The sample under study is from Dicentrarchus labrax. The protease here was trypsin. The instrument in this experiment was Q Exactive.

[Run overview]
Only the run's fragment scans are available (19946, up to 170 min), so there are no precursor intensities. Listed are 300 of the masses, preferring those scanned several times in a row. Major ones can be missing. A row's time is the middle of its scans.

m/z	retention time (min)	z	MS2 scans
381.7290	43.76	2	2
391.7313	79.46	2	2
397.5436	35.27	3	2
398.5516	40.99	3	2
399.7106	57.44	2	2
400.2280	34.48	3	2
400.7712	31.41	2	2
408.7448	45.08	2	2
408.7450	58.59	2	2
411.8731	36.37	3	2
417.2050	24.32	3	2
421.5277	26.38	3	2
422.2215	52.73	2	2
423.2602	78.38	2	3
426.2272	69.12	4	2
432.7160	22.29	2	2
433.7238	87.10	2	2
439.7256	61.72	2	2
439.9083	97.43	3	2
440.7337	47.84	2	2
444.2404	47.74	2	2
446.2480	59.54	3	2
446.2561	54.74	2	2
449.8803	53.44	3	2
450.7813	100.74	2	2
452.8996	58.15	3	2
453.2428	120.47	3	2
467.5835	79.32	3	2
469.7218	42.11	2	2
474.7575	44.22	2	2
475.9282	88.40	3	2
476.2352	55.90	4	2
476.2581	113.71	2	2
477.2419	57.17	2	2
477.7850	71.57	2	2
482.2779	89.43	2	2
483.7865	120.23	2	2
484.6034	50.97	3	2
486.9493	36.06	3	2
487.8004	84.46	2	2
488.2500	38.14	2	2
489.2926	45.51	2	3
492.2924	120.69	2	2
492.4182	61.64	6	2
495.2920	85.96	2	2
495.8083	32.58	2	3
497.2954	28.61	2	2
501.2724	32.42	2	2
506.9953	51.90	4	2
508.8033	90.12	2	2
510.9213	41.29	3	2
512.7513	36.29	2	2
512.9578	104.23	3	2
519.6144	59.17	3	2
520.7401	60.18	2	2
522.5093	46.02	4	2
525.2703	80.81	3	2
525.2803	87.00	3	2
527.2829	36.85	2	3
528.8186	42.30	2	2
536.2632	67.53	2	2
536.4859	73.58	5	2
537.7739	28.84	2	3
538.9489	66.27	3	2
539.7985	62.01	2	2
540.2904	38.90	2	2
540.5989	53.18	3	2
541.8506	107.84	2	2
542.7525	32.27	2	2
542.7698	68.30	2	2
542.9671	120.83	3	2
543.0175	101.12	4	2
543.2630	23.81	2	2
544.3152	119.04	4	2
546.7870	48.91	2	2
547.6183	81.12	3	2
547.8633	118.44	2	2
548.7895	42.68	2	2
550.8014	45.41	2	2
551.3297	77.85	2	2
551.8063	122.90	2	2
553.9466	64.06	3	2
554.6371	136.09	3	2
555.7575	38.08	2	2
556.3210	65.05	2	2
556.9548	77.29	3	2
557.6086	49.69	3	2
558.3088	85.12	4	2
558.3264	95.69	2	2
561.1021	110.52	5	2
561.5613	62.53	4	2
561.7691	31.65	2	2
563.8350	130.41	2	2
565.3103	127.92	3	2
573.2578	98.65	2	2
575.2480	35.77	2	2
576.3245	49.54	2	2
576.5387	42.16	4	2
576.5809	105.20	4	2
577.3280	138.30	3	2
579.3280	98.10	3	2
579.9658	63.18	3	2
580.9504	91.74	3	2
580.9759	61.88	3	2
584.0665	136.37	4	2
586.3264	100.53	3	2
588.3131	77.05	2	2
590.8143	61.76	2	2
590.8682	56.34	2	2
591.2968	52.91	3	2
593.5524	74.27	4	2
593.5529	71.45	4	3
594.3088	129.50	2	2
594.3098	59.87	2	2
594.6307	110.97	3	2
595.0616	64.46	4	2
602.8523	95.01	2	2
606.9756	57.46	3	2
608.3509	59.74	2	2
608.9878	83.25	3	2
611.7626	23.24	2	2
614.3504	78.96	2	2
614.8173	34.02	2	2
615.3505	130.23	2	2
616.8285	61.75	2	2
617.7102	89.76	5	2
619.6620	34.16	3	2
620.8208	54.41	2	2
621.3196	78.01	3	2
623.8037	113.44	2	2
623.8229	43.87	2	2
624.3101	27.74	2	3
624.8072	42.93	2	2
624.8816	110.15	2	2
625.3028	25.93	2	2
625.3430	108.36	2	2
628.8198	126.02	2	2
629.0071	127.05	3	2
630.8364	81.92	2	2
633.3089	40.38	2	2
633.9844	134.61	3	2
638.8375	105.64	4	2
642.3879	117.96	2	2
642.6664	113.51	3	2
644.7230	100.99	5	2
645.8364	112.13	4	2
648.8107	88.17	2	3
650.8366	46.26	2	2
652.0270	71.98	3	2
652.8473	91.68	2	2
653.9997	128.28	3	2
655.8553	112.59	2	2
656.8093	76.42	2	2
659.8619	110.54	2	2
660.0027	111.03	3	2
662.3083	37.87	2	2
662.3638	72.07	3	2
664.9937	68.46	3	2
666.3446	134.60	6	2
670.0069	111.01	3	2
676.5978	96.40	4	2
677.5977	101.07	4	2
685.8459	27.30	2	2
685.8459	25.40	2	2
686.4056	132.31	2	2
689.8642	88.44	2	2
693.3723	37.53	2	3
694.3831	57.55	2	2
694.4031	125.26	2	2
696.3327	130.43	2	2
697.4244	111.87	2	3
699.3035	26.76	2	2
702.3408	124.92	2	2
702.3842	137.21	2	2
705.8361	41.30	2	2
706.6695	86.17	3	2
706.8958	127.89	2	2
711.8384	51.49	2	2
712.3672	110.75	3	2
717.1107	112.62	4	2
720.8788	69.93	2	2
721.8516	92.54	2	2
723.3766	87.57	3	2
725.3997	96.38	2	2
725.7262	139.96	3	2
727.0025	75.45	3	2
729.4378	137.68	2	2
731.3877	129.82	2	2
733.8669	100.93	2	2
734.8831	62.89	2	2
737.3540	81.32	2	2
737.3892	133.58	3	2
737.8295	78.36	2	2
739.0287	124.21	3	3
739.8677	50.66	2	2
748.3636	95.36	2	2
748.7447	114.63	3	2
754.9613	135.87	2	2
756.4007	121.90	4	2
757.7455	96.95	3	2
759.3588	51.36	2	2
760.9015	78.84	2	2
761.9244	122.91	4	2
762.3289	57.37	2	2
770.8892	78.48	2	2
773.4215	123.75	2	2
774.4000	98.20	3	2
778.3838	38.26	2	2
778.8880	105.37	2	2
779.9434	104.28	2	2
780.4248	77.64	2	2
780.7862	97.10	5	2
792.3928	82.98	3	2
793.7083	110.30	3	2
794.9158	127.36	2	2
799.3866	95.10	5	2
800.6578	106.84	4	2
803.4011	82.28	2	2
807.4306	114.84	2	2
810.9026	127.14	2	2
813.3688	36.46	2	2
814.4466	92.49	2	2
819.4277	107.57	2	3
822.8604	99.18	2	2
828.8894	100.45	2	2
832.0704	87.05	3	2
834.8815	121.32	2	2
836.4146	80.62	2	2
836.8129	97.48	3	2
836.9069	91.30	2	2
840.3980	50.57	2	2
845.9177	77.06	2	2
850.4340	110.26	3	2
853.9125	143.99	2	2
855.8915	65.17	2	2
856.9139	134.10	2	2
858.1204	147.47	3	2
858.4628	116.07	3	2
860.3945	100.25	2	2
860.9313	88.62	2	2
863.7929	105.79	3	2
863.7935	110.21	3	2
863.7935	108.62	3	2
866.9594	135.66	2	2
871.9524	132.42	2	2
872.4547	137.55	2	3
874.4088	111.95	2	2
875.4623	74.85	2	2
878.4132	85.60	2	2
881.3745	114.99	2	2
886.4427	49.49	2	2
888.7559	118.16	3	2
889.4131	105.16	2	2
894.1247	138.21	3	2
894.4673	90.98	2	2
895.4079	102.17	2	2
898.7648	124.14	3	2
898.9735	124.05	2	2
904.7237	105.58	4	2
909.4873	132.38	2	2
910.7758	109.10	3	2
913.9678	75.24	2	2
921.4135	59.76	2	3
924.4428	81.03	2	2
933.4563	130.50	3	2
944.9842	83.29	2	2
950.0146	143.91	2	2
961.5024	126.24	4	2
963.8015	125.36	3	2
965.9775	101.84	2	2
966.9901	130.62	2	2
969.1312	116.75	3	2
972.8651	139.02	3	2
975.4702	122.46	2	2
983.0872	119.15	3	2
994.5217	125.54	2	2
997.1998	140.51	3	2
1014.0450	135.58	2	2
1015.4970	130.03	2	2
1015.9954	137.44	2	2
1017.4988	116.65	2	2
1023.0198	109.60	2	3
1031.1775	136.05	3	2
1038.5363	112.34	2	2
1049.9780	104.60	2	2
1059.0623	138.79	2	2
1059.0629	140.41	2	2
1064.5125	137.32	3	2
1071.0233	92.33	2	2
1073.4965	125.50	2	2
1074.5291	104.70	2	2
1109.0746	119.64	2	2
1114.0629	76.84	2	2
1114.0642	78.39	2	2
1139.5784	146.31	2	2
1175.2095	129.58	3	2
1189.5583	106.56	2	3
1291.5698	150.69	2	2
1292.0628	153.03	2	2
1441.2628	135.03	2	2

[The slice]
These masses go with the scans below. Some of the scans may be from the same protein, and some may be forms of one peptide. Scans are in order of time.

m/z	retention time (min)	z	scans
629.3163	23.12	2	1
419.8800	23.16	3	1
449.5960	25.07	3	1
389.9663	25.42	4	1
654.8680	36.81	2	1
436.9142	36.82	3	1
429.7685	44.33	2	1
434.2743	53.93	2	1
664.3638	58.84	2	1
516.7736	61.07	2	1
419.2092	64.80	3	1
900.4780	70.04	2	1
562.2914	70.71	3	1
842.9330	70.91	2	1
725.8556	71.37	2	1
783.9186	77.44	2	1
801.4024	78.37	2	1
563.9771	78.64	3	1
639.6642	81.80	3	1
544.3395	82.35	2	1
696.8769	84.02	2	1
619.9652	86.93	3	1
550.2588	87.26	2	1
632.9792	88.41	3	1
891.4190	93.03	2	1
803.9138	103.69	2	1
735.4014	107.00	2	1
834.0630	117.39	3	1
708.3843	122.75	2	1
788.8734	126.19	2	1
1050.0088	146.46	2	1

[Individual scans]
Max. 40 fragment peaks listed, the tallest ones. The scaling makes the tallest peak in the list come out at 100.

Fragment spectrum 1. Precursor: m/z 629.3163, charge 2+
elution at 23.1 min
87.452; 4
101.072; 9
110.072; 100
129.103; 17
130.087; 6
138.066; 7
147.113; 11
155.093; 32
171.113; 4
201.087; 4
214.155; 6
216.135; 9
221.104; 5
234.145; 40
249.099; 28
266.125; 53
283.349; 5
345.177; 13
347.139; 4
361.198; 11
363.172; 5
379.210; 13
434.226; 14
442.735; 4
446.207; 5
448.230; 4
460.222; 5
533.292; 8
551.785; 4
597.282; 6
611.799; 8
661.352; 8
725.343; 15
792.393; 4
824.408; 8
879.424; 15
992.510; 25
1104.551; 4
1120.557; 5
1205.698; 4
Top candidate: HQISMQVAESK (confidence 99%)
From: Phospholipid/glycerol acyltransferase domain-containing protein (agpat3, A0A8P4G089)
Labelled peaks:
mz,ion
101.072,imm. Q
110.072,imm. H
129.103,y1-H2O
130.087,y1-NH3
147.113,y1
171.113,internal VA
201.087,internal AE
216.135,y2-H2O
234.145,y2
249.099,b2-NH3
266.125,b2
345.177,y3-H2O
347.139,internal SMQ
361.198,b3-H2O
363.172,b6++
379.210,b3
434.226,y4
446.207,internal SMQV
448.230,b8++
460.222,internal QISM
533.292,y5
551.785,y10-H2O++
597.282,b5
661.352,y6
725.343,b6
792.393,y7
824.408,b7
879.424,y8
992.510,y9

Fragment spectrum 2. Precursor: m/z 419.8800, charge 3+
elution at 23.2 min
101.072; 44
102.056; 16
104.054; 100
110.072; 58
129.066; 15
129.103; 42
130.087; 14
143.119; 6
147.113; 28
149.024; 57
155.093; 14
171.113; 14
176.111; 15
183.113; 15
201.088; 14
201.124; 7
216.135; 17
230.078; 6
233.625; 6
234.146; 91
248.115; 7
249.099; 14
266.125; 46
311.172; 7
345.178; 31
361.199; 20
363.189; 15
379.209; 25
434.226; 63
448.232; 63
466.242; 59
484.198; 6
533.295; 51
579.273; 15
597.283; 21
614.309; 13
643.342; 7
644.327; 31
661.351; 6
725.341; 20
Same neutral mass as scan 1, at another charge and at about the same time. Shared peaks include that scan's b5, b6, b8++, y1, y2, y4, y5 and y6.
Top candidate: HQISMQVAESK (confidence 99%)
From: Phospholipid/glycerol acyltransferase domain-containing protein (agpat3, A0A8P4G089)
Labelled peaks:
mz,ion
101.072,imm. Q
102.056,imm. E
104.054,imm. M
110.072,imm. H
129.103,y1-H2O
130.087,y1-NH3
143.119,internal VA-CO
147.113,y1
171.113,internal VA
183.113,internal IS-H2O
201.088,internal AE
201.124,internal IS
216.135,y2-H2O
233.625,b4++
234.146,y2
248.115,b2-H2O
249.099,b2-NH3
266.125,b2
345.178,y3-H2O
361.199,b3-H2O
363.189,y3
379.209,b3
434.226,y4
448.232,b8++
466.242,b4
533.295,y5
579.273,b5-H2O
597.283,b5
643.342,y6-H2O
644.327,y6-NH3
661.351,y6
725.341,b6

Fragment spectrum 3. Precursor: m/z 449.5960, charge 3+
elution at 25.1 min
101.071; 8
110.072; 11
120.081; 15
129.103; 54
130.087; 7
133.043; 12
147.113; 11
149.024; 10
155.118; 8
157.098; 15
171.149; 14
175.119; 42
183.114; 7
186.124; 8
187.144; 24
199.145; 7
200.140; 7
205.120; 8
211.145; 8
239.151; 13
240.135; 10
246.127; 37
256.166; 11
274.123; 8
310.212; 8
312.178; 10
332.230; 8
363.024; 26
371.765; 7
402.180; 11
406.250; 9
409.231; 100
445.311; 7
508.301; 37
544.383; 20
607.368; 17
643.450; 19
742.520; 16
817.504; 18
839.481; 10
Top candidate: C(+57.02)LQKPLVVPHR (confidence 99%)
From: Alanine--glyoxylate aminotransferase (A0A8C4I0Z6)
Labelled peaks:
mz,ion
101.071,imm. Q
110.072,imm. H
133.043,a1
171.149,internal VV-CO
175.119,y1
199.145,internal VV
205.120,y3++
211.145,internal PL
246.127,a2
274.123,b2
310.212,internal PLV
312.178,y2
402.180,b3
409.231,y3
508.301,y4
607.368,y5
817.504,y7
839.481,b7

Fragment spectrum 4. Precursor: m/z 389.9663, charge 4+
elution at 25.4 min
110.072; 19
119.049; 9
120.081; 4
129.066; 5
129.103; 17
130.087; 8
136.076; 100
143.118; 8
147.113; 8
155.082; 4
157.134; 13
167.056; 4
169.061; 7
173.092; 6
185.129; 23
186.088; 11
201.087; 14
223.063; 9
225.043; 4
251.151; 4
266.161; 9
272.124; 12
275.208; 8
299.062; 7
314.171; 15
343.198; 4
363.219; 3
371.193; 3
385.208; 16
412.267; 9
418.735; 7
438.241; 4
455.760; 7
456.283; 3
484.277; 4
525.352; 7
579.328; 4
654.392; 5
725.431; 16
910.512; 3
Top candidate: LAEAVYGQAEIHKK (confidence 99%)
From: G3BP stress granule assembly factor 2a (g3bp2a, A0A8C4F6K2)
Labelled peaks:
mz,ion
110.072,imm. H
129.103,y1-H2O
130.087,y1-NH3
136.076,imm. Y
147.113,y1
157.134,a2
173.092,internal AE-CO
185.129,b2
186.088,internal GQ
201.087,internal AE
251.151,internal IH
266.161,internal HK
272.124,internal AEA
275.208,y2
314.171,b3
363.219,y6++
371.193,internal AEAV
385.208,b4
412.267,y3
418.735,y7-NH3++
455.760,y8++
456.283,a5
484.277,b5
525.352,y4
654.392,y5
725.431,y6
910.512,y8

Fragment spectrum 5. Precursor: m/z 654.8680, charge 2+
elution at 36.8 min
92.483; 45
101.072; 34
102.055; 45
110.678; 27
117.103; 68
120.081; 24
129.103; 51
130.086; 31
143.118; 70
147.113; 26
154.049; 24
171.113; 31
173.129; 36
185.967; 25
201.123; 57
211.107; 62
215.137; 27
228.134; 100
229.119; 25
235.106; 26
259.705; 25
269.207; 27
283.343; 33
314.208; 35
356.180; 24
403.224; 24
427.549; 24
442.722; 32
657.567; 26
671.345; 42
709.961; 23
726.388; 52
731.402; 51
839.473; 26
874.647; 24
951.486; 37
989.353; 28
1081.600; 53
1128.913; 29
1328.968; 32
Top candidate: VQLEISHNQLK (confidence 90%)
From: Golgin A2 (golga2, A0A8C4DBS6)
Labelled peaks:
mz,ion
101.072,imm. Q
102.055,imm. E
129.103,y1-H2O
130.086,y1-NH3
147.113,y1
211.107,b2-NH3
228.134,b2
726.388,y6
839.473,y7
951.486,y8-NH3
1081.600,y9

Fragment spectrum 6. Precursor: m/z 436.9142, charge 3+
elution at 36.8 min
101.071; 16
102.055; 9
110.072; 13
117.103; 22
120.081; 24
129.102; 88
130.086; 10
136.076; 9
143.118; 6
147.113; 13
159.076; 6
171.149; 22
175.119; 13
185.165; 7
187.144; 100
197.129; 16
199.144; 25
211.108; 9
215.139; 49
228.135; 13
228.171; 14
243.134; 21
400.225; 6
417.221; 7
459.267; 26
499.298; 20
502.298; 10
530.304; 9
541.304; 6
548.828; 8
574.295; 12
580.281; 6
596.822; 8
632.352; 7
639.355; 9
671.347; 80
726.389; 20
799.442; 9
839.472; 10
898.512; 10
Same neutral mass as scan 5, at another charge and at about the same time. Recurring here: scan 5's b2, y1, y6 and y7.
Top candidate: VQLEISHNQLK (confidence 99%)
From: Golgin A2 (golga2, A0A8C4DBS6)
Labelled peaks:
mz,ion
101.071,imm. Q
102.055,imm. E
110.072,imm. H
129.102,y1-H2O
130.086,y1-NH3
147.113,y1
211.108,b2-NH3
228.135,b2
502.298,y4
541.304,y9++
596.822,y10-NH3++
639.355,y5
726.389,y6
839.472,y7

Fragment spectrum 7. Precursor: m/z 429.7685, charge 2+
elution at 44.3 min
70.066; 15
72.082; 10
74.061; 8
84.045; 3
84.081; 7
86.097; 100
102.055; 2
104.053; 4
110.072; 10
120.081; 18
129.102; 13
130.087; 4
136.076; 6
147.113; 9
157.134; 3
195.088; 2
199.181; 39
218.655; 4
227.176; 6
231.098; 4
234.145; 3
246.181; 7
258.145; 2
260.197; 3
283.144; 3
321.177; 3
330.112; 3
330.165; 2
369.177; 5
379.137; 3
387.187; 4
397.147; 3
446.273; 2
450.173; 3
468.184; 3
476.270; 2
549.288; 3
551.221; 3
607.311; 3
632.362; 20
Top candidate: LIGVTEVK (confidence 90%)
From: Phospholipid/glycerol acyltransferase domain-containing protein (agpat3, A0A8P4G089)
Labelled peaks:
mz,ion
72.082,imm. V
74.061,imm. T
84.045,imm. E-H2O
84.081,imm. K-NH3
86.097,imm. L/I
102.055,imm. E
129.102,y1-H2O
130.087,y1-NH3
147.113,y1
199.181,a2
227.176,b2
231.098,internal TE
246.181,y2
258.145,internal GVT
330.165,internal VTE
387.187,internal GVTE
476.270,y4
632.362,y6

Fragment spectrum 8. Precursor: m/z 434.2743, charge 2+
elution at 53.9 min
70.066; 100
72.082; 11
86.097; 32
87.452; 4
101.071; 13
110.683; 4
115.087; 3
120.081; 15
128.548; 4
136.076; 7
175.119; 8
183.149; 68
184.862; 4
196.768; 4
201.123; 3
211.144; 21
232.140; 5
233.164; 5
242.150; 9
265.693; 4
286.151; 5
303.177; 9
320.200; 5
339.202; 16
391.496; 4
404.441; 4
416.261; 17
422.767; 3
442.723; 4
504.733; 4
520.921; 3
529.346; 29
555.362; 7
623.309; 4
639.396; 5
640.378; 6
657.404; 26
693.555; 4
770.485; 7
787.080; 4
Top candidate: PLQLIAGR (confidence 99%)
From: Enoyl reductase (ER) domain-containing protein (A0A8P4G658)
Labelled peaks:
mz,ion
70.066,imm. P
86.097,imm. L/I
101.071,imm. Q
175.119,y1
183.149,a2
211.144,b2
232.140,y2
242.150,internal LQ
286.151,y3-NH3
303.177,y3
339.202,b3
416.261,y4
529.346,y5
640.378,y6-NH3
657.404,y6
770.485,y7

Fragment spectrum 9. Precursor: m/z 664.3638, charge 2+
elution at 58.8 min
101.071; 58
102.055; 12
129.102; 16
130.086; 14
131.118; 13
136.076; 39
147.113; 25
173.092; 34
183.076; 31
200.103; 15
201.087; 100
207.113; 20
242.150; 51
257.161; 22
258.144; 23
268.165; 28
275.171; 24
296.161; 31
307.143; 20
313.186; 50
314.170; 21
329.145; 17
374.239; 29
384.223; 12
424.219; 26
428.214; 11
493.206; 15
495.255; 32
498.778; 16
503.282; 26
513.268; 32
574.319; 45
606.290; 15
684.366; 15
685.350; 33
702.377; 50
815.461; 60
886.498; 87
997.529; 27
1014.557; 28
Top candidate: EAIQAIQAEVQK (confidence 99%)
From: Actinin alpha 4 (actn4, A0A8C4H868)
Labelled peaks:
mz,ion
101.071,imm. Q
102.055,a1
129.102,y1-H2O
130.086,y1-NH3
147.113,y1
173.092,a2
183.076,b2-H2O
200.103,internal QA
201.087,b2
242.150,internal IQ
257.161,y2-H2O
258.144,y2-NH3
275.171,y2
296.161,b3-H2O
313.186,internal AIQ
314.170,b3
329.145,internal QAE
374.239,y3
384.223,internal AIQA
424.219,b4-H2O
428.214,internal QAEV
495.255,b5-H2O
498.778,y9-H2O++
503.282,y4
513.268,b5
574.319,y5
684.366,y6-H2O
685.350,y6-NH3
702.377,y6
815.461,y7
886.498,y8
997.529,y9-NH3
1014.557,y9

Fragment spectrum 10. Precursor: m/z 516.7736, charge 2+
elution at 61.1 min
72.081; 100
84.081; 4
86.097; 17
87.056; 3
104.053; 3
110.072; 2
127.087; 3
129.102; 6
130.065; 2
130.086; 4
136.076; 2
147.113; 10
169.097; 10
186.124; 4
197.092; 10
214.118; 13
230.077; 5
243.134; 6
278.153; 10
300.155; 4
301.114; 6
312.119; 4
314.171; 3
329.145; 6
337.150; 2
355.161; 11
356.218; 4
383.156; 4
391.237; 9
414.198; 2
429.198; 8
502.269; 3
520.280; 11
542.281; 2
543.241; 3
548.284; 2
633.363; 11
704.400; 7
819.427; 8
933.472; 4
Top candidate: VNDAIELMK (confidence 99%)
From: Enoyl reductase (ER) domain-containing protein (A0A8P4G658)
Labelled peaks:
mz,ion
72.081,imm. V
84.081,imm. K-NH3
86.097,imm. L/I
87.056,imm. N
104.053,imm. M
129.102,y1-H2O
130.086,y1-NH3
147.113,y1
186.124,a2
197.092,b2-NH3
214.118,b2
230.077,internal ND
243.134,internal IE
278.153,y2
300.155,internal DAI
301.114,internal NDA
312.119,b3-NH3
314.171,internal AIE
329.145,b3
356.218,internal IEL
383.156,b4-NH3
391.237,y3
414.198,internal NDAI
429.198,internal DAIE
502.269,y4-H2O
520.280,y4
633.363,y5
704.400,y6
819.427,y7
933.472,y8

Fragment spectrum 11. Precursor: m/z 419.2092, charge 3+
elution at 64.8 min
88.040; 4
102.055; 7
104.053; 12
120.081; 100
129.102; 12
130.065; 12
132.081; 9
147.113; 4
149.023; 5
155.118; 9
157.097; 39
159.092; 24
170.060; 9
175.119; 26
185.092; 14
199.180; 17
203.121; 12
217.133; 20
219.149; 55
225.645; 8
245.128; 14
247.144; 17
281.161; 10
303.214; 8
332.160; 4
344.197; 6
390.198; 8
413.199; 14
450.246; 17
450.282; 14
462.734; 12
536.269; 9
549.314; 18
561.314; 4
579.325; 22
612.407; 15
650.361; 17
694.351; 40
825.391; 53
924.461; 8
Top candidate: SPFVMDEFKR (confidence 99%)
From: Eukaryotic translation elongation factor 1 gamma (eef1g, A0A8C4F435)
Labelled peaks:
mz,ion
88.040,imm. D
102.055,imm. E
104.053,imm. M
120.081,imm. F
157.097,a2
175.119,y1
185.092,b2
217.133,y3-NH3++
219.149,internal FV-CO
225.645,y3++
245.128,internal PF
247.144,internal FV
281.161,y4-H2O++
303.214,y2
332.160,b3
344.197,internal PFV
390.198,y9+++
413.199,y6++
450.282,y3
462.734,y7++
536.269,y8++
561.314,y4-H2O
579.325,y4
694.351,y5
825.391,y6
924.461,y7

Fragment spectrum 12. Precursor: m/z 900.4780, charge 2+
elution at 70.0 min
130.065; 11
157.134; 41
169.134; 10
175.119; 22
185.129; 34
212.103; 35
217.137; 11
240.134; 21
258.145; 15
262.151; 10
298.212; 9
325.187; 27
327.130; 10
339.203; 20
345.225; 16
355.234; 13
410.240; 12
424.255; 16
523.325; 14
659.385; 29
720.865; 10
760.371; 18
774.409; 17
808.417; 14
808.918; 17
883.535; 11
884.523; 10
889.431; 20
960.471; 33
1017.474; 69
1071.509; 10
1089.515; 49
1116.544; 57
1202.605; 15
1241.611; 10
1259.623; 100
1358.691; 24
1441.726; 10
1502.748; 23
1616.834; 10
Top candidate: AILGSVGIEADDERLNK (confidence 99%)
From: Large ribosomal subunit protein P2 (RLA2, E6ZEZ5)
Labelled peaks:
mz,ion
157.134,a2
185.129,b2
240.134,internal LGS-H2O
258.145,internal LGS
298.212,b3
355.234,b4
424.255,b5-H2O
523.325,b6-H2O
659.385,y5
774.409,y6
808.417,y15++
808.918,y15++ iso1
889.431,y7
960.471,y8
1071.509,y9-H2O
1089.515,y9
1202.605,y10
1241.611,y11-H2O
1259.623,y11
1358.691,y12
1502.748,y14
Likely also present: IMDPNIVGAEHYDVAR (2+), giving y1 175.119, y3 345.225, y6 760.371, y9 1017.474, y10 1116.544

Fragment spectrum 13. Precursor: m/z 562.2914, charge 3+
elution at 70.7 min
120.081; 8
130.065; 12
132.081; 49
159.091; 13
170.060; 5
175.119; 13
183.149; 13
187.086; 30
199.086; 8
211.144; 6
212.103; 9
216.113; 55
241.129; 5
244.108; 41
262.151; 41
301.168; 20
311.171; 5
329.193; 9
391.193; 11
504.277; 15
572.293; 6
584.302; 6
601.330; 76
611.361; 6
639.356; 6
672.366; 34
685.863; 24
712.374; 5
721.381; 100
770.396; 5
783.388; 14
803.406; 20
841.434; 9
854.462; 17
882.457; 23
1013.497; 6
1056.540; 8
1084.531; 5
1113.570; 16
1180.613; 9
Top candidate: GWATRPNVMAPLESR (confidence 99%)
From: Enoyl reductase (ER) domain-containing protein (A0A8P4G658)
Labelled peaks:
mz,ion
159.091,imm. W
175.119,y1
183.149,internal PL-CO
211.144,internal PL
212.103,internal PN
216.113,a2
244.108,b2
262.151,y2
301.168,y5++
311.171,internal PNV
329.193,internal ATR
391.193,y3
504.277,y4
572.293,b5
584.302,y5-NH3
601.330,y5
672.366,y6
685.863,y12++
721.381,y13++
783.388,b7
803.406,y7
854.462,a8
882.457,b8
1013.497,b9
1056.540,a10
1084.531,b10
1113.570,y10

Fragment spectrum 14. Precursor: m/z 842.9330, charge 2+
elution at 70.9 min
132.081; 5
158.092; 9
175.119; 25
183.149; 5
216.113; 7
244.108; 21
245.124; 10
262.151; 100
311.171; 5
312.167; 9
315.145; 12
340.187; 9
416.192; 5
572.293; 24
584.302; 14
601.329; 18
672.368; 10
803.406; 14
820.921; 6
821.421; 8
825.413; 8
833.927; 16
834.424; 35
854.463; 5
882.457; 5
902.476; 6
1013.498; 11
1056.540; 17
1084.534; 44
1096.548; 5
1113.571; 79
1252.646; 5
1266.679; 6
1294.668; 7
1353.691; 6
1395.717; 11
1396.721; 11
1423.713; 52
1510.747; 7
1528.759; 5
The same neutral mass as scan 13, in a different charge state and at about the same time. The peaks in common include scan 13's b9, b10, y1, y2, y5, y6, y7 and y10.
Top candidate: GWATRPNVMAPLESR (confidence 99%)
From: Enoyl reductase (ER) domain-containing protein (A0A8P4G658)
Labelled peaks:
mz,ion
158.092,y1-NH3
175.119,y1
216.113,a2
244.108,b2
245.124,y2-NH3
262.151,y2
311.171,internal PNV
315.145,b3
340.187,internal PLE
416.192,b4
572.293,b5
584.302,y5-NH3
601.329,y5
672.368,y6
803.406,y7
833.927,prec-H2O++
834.424,prec-NH3++
854.463,a8
882.457,b8
902.476,y8
1013.498,b9
1056.540,a10
1084.534,b10
1096.548,y10-NH3
1113.571,y10
1252.646,y11-NH3
1266.679,a12
1294.668,b12
1353.691,y12-NH3
1395.717,a13
1396.721,a13 iso1
1423.713,b13
1510.747,b14

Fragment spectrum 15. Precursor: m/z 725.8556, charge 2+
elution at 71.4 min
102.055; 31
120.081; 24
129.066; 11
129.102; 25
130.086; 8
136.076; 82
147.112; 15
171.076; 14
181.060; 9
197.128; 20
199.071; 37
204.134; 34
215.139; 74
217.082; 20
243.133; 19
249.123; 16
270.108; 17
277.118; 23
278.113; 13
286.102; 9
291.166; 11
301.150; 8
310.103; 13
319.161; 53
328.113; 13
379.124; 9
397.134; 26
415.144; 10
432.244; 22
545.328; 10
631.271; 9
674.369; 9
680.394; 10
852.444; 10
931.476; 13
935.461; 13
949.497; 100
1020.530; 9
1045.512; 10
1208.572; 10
Top candidate: EIYNEQELLN(+0.98)GK (confidence 99%)
From: Eukaryotic translation initiation factor 3 subunit E (EIF3E, A0A8P4JV12)
Labelled peaks:
mz,ion
102.055,a1
129.102,y1-H2O
130.086,y1-NH3
136.076,imm. Y
147.112,y1
204.134,y2
215.139,a2
243.133,b2
278.113,internal YN
301.150,y3-H2O
319.161,y3
432.244,y4
545.328,y5
631.271,b5-H2O
674.369,y6
931.476,y8
1045.512,y9
1208.572,y10

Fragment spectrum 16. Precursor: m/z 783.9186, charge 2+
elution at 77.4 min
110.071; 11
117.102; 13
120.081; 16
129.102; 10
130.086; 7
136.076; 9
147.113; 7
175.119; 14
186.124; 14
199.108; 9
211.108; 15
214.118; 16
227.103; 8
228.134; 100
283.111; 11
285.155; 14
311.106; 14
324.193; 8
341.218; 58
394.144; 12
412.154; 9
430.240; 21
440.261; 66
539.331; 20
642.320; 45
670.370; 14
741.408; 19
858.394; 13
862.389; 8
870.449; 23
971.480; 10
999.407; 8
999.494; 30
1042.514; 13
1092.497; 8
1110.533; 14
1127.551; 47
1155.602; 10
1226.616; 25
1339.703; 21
Top candidate: VQLVQEEAMVPAPR (confidence 99%)
From: Methionine adenosyltransferase 2 subunit beta (mat2b, A0A8C4F535)
Labelled peaks:
mz,ion
175.119,y1
211.108,b2-NH3
228.134,b2
324.193,b3-NH3
341.218,b3
440.261,y4
539.331,y5
670.370,y6
741.408,y7
870.449,y8
999.494,y9
1127.551,y10
1226.616,y11
1339.703,y12

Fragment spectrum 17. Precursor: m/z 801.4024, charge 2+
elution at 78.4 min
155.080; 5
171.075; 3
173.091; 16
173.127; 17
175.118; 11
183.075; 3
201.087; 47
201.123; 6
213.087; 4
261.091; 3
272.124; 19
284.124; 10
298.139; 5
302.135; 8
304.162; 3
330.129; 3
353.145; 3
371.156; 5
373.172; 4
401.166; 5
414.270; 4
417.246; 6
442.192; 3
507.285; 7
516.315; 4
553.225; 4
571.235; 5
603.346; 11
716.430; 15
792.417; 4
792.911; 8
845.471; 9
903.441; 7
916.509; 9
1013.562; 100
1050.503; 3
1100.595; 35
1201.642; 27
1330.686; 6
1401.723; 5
Top candidate: AEAETSPAELSVLER (confidence 99%)
From: Chitinase domain-containing protein 1 (chid1, A0A8C4EY49)
Labelled peaks:
mz,ion
173.091,a2
173.127,internal LS-CO
175.118,y1
183.075,b2-H2O
201.087,b2
201.123,internal LS
272.124,b3
284.124,internal AET-H2O
298.139,internal PAE
302.135,internal AET
304.162,y2
330.129,internal EAE
373.172,a4
401.166,b4
417.246,y3
507.285,y9++
516.315,y4
571.235,b6-H2O
603.346,y5
716.430,y6
845.471,y7
916.509,y8
1013.562,y9
1100.595,y10
1201.642,y11
1330.686,y12
1401.723,y13

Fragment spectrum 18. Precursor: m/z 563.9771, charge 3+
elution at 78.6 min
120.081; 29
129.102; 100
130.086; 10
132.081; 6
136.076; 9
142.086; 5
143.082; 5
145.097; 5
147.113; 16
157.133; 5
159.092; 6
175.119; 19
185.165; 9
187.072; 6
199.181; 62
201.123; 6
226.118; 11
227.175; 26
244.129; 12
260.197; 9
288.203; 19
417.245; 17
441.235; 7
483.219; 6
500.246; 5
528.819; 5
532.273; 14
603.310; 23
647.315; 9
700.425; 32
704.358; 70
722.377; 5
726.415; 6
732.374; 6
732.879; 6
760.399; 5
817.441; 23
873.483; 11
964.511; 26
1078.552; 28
Top candidate: ILAADKNFITADELR (confidence 99%)
From: Actinin alpha 4 (actn4, A0A8C4H868)
Labelled peaks:
mz,ion
120.081,imm. F
143.082,internal AA
175.119,y1
187.072,internal AD
199.181,a2
227.175,b2
244.129,internal DK
288.203,y2
417.245,y3
532.273,y4
603.310,y5
704.358,y6
726.415,b7
732.374,y13++
732.879,y13++ iso1
817.441,y7
873.483,b8
964.511,y8
1078.552,y9

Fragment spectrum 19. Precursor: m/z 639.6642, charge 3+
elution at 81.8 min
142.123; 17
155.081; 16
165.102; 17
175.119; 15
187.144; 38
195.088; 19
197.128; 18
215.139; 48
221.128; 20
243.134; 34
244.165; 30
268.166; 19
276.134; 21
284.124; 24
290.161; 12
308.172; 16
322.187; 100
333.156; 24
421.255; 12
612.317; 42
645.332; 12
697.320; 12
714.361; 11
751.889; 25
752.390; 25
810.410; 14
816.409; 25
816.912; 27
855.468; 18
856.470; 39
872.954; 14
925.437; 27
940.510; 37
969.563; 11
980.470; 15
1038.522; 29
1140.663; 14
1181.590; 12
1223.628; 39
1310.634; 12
Top candidate: ITFQGFPGEPDKELNPK (confidence 90%)
From: Aminoacyl tRNA synthetase complex interacting multifunctional protein 1a (aimp1a, A0A8C4EKV3)
Labelled peaks:
mz,ion
187.144,a2
197.128,b2-H2O
215.139,b2
244.165,y2
284.124,internal PGE
333.156,internal FQG
612.317,y11++
714.361,y13++
940.510,y8
1223.628,y11

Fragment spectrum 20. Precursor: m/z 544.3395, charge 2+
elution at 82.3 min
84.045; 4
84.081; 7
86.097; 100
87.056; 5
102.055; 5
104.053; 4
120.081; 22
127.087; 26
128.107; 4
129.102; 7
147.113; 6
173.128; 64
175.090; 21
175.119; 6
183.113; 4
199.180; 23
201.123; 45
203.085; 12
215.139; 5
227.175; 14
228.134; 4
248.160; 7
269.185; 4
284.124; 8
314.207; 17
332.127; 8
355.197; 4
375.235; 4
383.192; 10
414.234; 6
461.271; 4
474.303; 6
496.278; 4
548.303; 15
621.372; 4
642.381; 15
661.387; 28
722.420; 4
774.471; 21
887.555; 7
Top candidate: SLIILSNVTK (confidence 99%)
From: Motile sperm domain containing 2 (mospd2, A0A8C4IR81)
Labelled peaks:
mz,ion
84.081,imm. K-NH3
86.097,imm. L/I
87.056,imm. N
129.102,y1-H2O
147.113,y1
173.128,a2
183.113,b2-H2O
199.180,internal LI-CO
201.123,b2
227.175,internal LI
248.160,y2
314.207,b3
414.234,internal LSNV
461.271,y4
548.303,y5
661.387,y6
774.471,y7
887.555,y8

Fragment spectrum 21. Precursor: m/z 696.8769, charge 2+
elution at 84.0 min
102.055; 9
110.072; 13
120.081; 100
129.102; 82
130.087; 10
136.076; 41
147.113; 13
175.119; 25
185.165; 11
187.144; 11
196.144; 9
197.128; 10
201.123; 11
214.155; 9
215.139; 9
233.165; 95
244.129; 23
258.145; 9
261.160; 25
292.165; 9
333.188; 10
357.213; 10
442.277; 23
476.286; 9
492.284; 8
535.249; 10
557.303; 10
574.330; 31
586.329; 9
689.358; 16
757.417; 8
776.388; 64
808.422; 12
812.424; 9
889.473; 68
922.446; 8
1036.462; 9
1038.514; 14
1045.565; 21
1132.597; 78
Top candidate: FISGVLSDQISAR (confidence 99%)
From: Solute carrier family 37 member 4a (slc37a4a, A0A8P4G8Y9)
Labelled peaks:
mz,ion
120.081,imm. F
175.119,y1
201.123,internal IS
233.165,a2
244.129,internal SGV
258.145,internal ISG
261.160,b2
333.188,y3
357.213,internal ISGV
557.303,y5-NH3
574.330,y5
689.358,y6
776.388,y7
889.473,y8
1045.565,y10
1132.597,y11

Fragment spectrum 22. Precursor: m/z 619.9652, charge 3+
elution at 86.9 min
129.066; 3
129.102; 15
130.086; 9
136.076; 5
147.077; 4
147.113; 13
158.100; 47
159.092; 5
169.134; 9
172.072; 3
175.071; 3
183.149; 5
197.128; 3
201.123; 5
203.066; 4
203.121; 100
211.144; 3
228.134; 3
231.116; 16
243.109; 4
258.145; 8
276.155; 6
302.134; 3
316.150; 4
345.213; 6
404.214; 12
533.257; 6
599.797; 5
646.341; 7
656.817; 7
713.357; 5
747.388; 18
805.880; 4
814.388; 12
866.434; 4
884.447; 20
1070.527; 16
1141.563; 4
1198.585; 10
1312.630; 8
Top candidate: MVSDINGAWHTLEGAEK (confidence 99%)
From: Actinin alpha 4 (actn4, A0A8C4H868)
Labelled peaks:
mz,ion
129.066,internal GA
129.102,y1-H2O
130.086,y1-NH3
147.113,y1
159.092,imm. W
172.072,internal NG
175.071,internal SD-CO
203.066,internal SD
203.121,a2
228.134,internal IN
231.116,b2
243.109,internal NGA
258.145,y2-H2O
276.155,y2
302.134,internal VSD
316.150,internal SDI
404.214,y4
533.257,y5
599.797,y11++
646.341,y6
656.817,y12++
713.357,y13++
747.388,y7
805.880,y15-NH3++
814.388,y15++
866.434,y8-H2O
884.447,y8
1070.527,y9
1141.563,y10
1198.585,y11
1312.630,y12

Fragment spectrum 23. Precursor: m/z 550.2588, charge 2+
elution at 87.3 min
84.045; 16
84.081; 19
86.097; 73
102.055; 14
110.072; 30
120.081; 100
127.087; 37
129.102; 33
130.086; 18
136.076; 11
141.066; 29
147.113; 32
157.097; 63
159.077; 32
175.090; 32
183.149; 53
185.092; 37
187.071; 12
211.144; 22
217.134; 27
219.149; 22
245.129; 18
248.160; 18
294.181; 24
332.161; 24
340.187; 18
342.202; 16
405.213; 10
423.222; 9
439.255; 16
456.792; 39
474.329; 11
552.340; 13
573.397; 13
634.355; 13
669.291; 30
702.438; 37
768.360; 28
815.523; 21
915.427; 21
Compared with scan 11, the neutral mass is about 156.10 Da lighter. The peaks in common include scan 11's b2 and b3. Moved by the same mass: scan 11's y2 to 147.113 (y1 here), y3 to 294.181 (y2 here), y4 to 423.222 (y3 here), y6 to 669.291 (y5 here), y7 to 768.360 (y6 here).
Top candidate: SPFVMDEFK (confidence 99%)
From: Eukaryotic translation elongation factor 1 gamma (eef1g, A0A8C4F435)
Labelled peaks:
mz,ion
84.045,imm. E-H2O
84.081,imm. K-NH3
102.055,imm. E
120.081,imm. F
129.102,y1-H2O
130.086,y1-NH3
147.113,y1
157.097,a2
185.092,b2
294.181,y2
332.161,b3
405.213,y3-H2O
423.222,y3
669.291,y5
768.360,y6
915.427,y7

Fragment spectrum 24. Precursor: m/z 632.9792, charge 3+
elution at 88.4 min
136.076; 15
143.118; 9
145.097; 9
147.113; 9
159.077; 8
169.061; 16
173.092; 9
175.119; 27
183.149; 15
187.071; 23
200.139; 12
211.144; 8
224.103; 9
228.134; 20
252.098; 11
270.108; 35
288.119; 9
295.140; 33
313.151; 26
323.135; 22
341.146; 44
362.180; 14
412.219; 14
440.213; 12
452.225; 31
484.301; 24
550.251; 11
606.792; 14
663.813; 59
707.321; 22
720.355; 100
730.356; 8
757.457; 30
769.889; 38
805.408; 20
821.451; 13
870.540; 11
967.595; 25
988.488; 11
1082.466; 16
Top candidate: EGTAVLNIFNDRDYNR (confidence 99%)
From: Formiminotransferase cyclodeaminase N-terminal like 1 (ftcdnl1, A0A8C4GWY9)
Labelled peaks:
mz,ion
136.076,imm. Y
145.097,internal TA-CO
159.077,a2
169.061,b2-H2O
173.092,internal TA
175.119,y1
187.071,b2
200.139,internal LN-CO
228.134,internal LN
270.108,b3-H2O
288.119,b3
341.146,b4-H2O
362.180,y5++
440.213,b5-H2O
452.225,y3
550.251,y8++
606.792,y9++
663.813,y10++
720.355,y11++
769.889,y12++
805.408,y13++
1082.466,y8-NH3

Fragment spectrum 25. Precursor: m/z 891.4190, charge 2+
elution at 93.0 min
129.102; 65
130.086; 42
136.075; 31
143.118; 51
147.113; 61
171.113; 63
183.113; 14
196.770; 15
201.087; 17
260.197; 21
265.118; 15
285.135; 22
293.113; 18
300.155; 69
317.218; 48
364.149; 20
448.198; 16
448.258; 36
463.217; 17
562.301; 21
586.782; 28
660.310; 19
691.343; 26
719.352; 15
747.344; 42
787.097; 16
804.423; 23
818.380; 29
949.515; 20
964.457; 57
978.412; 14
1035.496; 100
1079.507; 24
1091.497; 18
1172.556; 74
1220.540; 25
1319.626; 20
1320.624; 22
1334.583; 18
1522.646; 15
Top candidate: VAEYFHAC(+57.02)LENMGLK (confidence 99%)
From: Alanine--glyoxylate aminotransferase (A0A8C4I0Z6)
Labelled peaks:
mz,ion
129.102,y1-H2O
130.086,y1-NH3
136.075,imm. Y
143.118,a2
147.113,y1
171.113,b2
201.087,internal AE
260.197,y2
265.118,internal EY-CO
285.135,internal FH
293.113,internal EY
300.155,b3
317.218,y3
364.149,internal AEY
448.198,internal YFH
448.258,y4
463.217,b4
562.301,y5
586.782,y10++
660.310,y11++
691.343,y6
719.352,a6
747.344,b6
804.423,y7
818.380,b7
964.457,y8
978.412,b8
1035.496,y9
1091.497,b9
1172.556,y10
1220.540,b10
1319.626,y11
1320.624,y11 iso1
1334.583,b11
1522.646,b13

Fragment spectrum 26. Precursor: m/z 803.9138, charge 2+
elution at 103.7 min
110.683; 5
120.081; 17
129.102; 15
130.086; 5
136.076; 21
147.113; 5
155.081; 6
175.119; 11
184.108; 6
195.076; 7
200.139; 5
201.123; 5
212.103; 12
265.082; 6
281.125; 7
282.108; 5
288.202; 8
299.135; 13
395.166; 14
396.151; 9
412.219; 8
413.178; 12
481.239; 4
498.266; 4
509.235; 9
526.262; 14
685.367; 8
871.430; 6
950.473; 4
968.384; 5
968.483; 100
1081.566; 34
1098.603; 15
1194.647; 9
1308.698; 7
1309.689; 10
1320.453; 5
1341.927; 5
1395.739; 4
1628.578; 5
Top candidate: NPSNILPGEFYISR (confidence 99%)
From: FERRY endosomal RAB5 effector complex subunit 3 (A0A8C4GUZ0)
Labelled peaks:
mz,ion
120.081,imm. F
136.076,imm. Y
155.081,internal PG
175.119,y1
184.108,a2
195.076,b2-NH3
201.123,internal IS
212.103,b2
281.125,b3-H2O
282.108,b3-NH3
299.135,b3
395.166,b4-H2O
396.151,b4-NH3
412.219,internal PSNI
413.178,b4
498.266,a5
509.235,b5-NH3
526.262,b5
685.367,y5
871.430,y7
950.473,y8-H2O
968.483,y8
1081.566,y9
1194.647,y10
1308.698,y11
1395.739,y12

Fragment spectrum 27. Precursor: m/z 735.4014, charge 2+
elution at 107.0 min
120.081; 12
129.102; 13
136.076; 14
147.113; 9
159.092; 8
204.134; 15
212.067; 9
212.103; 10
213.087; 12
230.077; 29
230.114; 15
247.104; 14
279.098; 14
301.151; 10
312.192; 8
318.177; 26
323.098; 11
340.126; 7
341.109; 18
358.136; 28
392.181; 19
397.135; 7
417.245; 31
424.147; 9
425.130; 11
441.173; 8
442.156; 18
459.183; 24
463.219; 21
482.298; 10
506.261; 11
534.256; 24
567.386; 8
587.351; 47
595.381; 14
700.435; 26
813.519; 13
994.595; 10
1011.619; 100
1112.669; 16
Top candidate: DNQTPTLLGIVNGK (confidence 99%)
From: Phospholipid/glycerol acyltransferase domain-containing protein (agpat3, A0A8P4G089)
Labelled peaks:
mz,ion
129.102,y1-H2O
147.113,y1
204.134,y2
212.067,b2-H2O
212.103,internal QT-H2O
230.077,b2
230.114,internal QT
301.151,y3-NH3
312.192,internal PTL
318.177,y3
340.126,b3-H2O
341.109,b3-NH3
358.136,b3
417.245,y4
441.173,b4-H2O
442.156,b4-NH3
459.183,b4
482.298,internal PTLLG
587.351,y6
595.381,internal PTLLGI
700.435,y7
813.519,y8
994.595,y10-NH3
1011.619,y10
1112.669,y11

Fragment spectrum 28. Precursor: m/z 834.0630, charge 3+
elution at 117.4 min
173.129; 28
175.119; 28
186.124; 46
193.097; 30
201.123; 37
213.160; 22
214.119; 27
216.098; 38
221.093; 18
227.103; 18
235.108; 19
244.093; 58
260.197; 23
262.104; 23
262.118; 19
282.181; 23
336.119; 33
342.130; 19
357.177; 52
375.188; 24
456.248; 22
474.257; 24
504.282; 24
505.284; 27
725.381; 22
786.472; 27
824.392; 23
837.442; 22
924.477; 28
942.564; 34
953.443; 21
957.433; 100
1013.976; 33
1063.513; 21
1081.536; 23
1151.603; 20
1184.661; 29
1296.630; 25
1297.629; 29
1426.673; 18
Top candidate: SSSIVIPEDFESQKEMEEFIR (confidence 90%)
From: Golgin A2 (golga2, A0A8C4DBS6)
Labelled peaks:
mz,ion
173.129,internal SI-CO
175.119,y1
201.123,internal SI
213.160,internal IV
216.098,internal SQ
227.103,internal PE
244.093,b3-H2O
262.104,b3
342.130,internal PED
357.177,b4-H2O
375.188,b4
456.248,b5-H2O
474.257,b5
824.392,y6
953.443,y7
957.433,y15++
1013.976,y16++
1063.513,y17++
1081.536,y8
1296.630,y10
1297.629,y10 iso1

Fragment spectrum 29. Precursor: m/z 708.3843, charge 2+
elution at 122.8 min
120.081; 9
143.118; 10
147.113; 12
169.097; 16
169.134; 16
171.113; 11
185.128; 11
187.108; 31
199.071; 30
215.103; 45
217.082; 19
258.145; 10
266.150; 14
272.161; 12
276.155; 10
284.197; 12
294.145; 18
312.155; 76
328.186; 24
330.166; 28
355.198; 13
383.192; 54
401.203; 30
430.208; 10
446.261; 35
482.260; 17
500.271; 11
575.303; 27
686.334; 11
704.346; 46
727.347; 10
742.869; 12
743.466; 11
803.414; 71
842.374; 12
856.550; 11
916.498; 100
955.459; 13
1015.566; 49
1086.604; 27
Top candidate: ESLAVLVEEGLEK (confidence 99%)
From: Alanine--glyoxylate aminotransferase (A0A8C4I0Z6)
Labelled peaks:
mz,ion
143.118,internal AV-CO
147.113,y1
171.113,internal AV
185.128,internal LA
199.071,b2-H2O
217.082,b2
258.145,y2-H2O
272.161,internal SLA
276.155,y2
284.197,internal LAV
312.155,b3-H2O
330.166,b3
383.192,b4-H2O
401.203,b4
446.261,y4
482.260,b5-H2O
500.271,b5
575.303,y5
686.334,y6-H2O
704.346,y6
803.414,y7
916.498,y8
1015.566,y9
1086.604,y10

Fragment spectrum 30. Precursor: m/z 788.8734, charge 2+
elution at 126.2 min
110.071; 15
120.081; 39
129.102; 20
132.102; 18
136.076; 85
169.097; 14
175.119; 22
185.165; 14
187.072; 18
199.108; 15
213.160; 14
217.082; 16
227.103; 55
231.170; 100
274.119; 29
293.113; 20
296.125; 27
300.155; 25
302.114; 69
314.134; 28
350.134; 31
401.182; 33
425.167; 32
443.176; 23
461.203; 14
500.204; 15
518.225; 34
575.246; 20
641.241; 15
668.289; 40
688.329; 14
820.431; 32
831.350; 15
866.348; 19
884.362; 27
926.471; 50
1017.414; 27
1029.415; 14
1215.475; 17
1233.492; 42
Top candidate: ESPESEGPAYEGLVL (confidence 99%)
From: Vacuolar protein sorting-associated protein 35 (vps35, A0A8P4KKY5)
Labelled peaks:
mz,ion
132.102,y1
136.076,imm. Y
169.097,internal PA
187.072,internal EG
199.108,internal PE-CO
213.160,y2-H2O
217.082,b2
227.103,internal PE
231.170,y2
293.113,internal YE
296.125,b3-H2O
300.155,internal EGL
314.134,b3
350.134,internal YEG
425.167,b4-H2O
443.176,b4
461.203,internal PAYE
518.225,internal PAYEG
641.241,b6-H2O
866.348,b9-H2O
884.362,b9
1029.415,b10-H2O
1215.475,b12-H2O
1233.492,b12

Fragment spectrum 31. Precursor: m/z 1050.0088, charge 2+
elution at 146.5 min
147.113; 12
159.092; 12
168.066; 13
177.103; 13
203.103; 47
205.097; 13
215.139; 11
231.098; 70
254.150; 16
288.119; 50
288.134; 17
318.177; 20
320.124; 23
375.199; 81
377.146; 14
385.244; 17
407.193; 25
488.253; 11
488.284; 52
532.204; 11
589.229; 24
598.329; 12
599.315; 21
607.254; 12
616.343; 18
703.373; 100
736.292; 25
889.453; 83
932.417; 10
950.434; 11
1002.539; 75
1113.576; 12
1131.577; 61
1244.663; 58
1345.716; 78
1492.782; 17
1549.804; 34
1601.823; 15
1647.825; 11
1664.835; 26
Top candidate: TEGFDGFTLELWSQLGGNK (confidence 99%)
From: Chitinase domain-containing protein 1 (chid1, A0A8C4EY49)
Labelled peaks:
mz,ion
147.113,y1
159.092,imm. W
177.103,internal GF-CO
203.103,a2
205.097,internal GF
215.139,internal TL
231.098,b2
288.119,b3
318.177,y3
320.124,internal GFD
375.199,y4
377.146,internal GFDG
488.284,y5
532.204,b5-H2O
589.229,b6-H2O
599.315,y6-NH3
616.343,y6
703.373,y7
736.292,b7-H2O
889.453,y8
950.434,b9-H2O
1002.539,y9
1113.576,y10-H2O
1131.577,y10
1244.663,y11
1345.716,y12
1492.782,y13
1549.804,y14
1664.835,y15

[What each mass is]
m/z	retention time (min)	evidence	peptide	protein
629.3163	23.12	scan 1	HQISMQVAESK	agpat3
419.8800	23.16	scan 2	HQISMQVAESK	agpat3
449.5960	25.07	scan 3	C(+57.02)LQKPLVVPHR	Alanine--glyoxylate aminotransferase (A0A8C4I0Z6)
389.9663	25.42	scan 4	LAEAVYGQAEIHKK	g3bp2a
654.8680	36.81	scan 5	VQLEISHNQLK	golga2
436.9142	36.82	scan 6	VQLEISHNQLK	golga2
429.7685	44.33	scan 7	LIGVTEVK	agpat3
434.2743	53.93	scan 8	PLQLIAGR	Enoyl reductase (ER) domain-containing protein (A0A8P4G658)
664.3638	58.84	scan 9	EAIQAIQAEVQK	actn4
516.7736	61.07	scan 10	VNDAIELMK	Enoyl reductase (ER) domain-containing protein (A0A8P4G658)
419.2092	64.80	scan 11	SPFVMDEFKR	eef1g
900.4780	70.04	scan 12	AILGSVGIEADDERLNK	RLA2
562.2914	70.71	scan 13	GWATRPNVMAPLESR	Enoyl reductase (ER) domain-containing protein (A0A8P4G658)
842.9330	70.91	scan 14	GWATRPNVMAPLESR	Enoyl reductase (ER) domain-containing protein (A0A8P4G658)
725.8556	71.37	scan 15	EIYNEQELLN(+0.98)GK	EIF3E
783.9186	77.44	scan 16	VQLVQEEAMVPAPR	mat2b
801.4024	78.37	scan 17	AEAETSPAELSVLER	chid1
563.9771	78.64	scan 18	ILAADKNFITADELR	actn4
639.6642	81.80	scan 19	ITFQGFPGEPDKELNPK	aimp1a
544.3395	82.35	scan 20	SLIILSNVTK	mospd2
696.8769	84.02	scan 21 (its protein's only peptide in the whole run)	FISGVLSDQISAR	slc37a4a (rests on one peptide)
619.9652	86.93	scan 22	MVSDINGAWHTLEGAEK	actn4
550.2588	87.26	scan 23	SPFVMDEFK	eef1g
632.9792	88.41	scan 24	EGTAVLNIFNDRDYNR	ftcdnl1
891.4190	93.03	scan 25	VAEYFHAC(+57.02)LENMGLK	Alanine--glyoxylate aminotransferase (A0A8C4I0Z6)
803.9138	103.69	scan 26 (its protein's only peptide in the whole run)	NPSNILPGEFYISR	FERRY endosomal RAB5 effector complex subunit 3 (A0A8C4GUZ0) (rests on one peptide)
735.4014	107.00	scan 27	DNQTPTLLGIVNGK	agpat3
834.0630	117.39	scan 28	SSSIVIPEDFESQKEMEEFIR	golga2
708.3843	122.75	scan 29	ESLAVLVEEGLEK	Alanine--glyoxylate aminotransferase (A0A8C4I0Z6)
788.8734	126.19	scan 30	ESPESEGPAYEGLVL	vps35
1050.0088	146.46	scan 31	TEGFDGFTLELWSQLGGNK	chid1

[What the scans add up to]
- Scans 1, 2, 7 and 27: 3 peptides of Phospholipid/glycerol acyltransferase domain-containing protein (agpat3, A0A8P4G089). These scans cover residues 185-195, 234-247 and 355-362 of its 377 residues.
- Scans 3, 25 and 29: 3 peptides of Alanine--glyoxylate aminotransferase (A0A8C4I0Z6). These scans cover residues 39-49, 301-313 and 321-335 of its 419 residues.
- Scans 5, 6 and 28: 2 peptides of Golgin A2 (golga2, A0A8C4DBS6). These scans cover residues 716-726 and 778-798 of its 1121 residues.
- Scans 8, 10, 13 and 14: 3 peptides of Enoyl reductase (ER) domain-containing protein (A0A8P4G658). These scans cover residues 149-163, 338-345 and 388-396 of its 410 residues.
- Scans 9, 18 and 22: 3 peptides of Actinin alpha 4 (actn4, A0A8C4H868). These scans cover residues 371-387, 577-588 and 846-860 of its 903 residues.
- Scans 11 and 23: 2 peptides of Eukaryotic translation elongation factor 1 gamma (eef1g, A0A8C4F435). These scans cover residues 289-298 of its 440 residues.
- Scans 17 and 31: 2 peptides of Chitinase domain-containing protein 1 (chid1, A0A8C4EY49). These scans cover residues 32-46 and 179-197 of its 386 residues.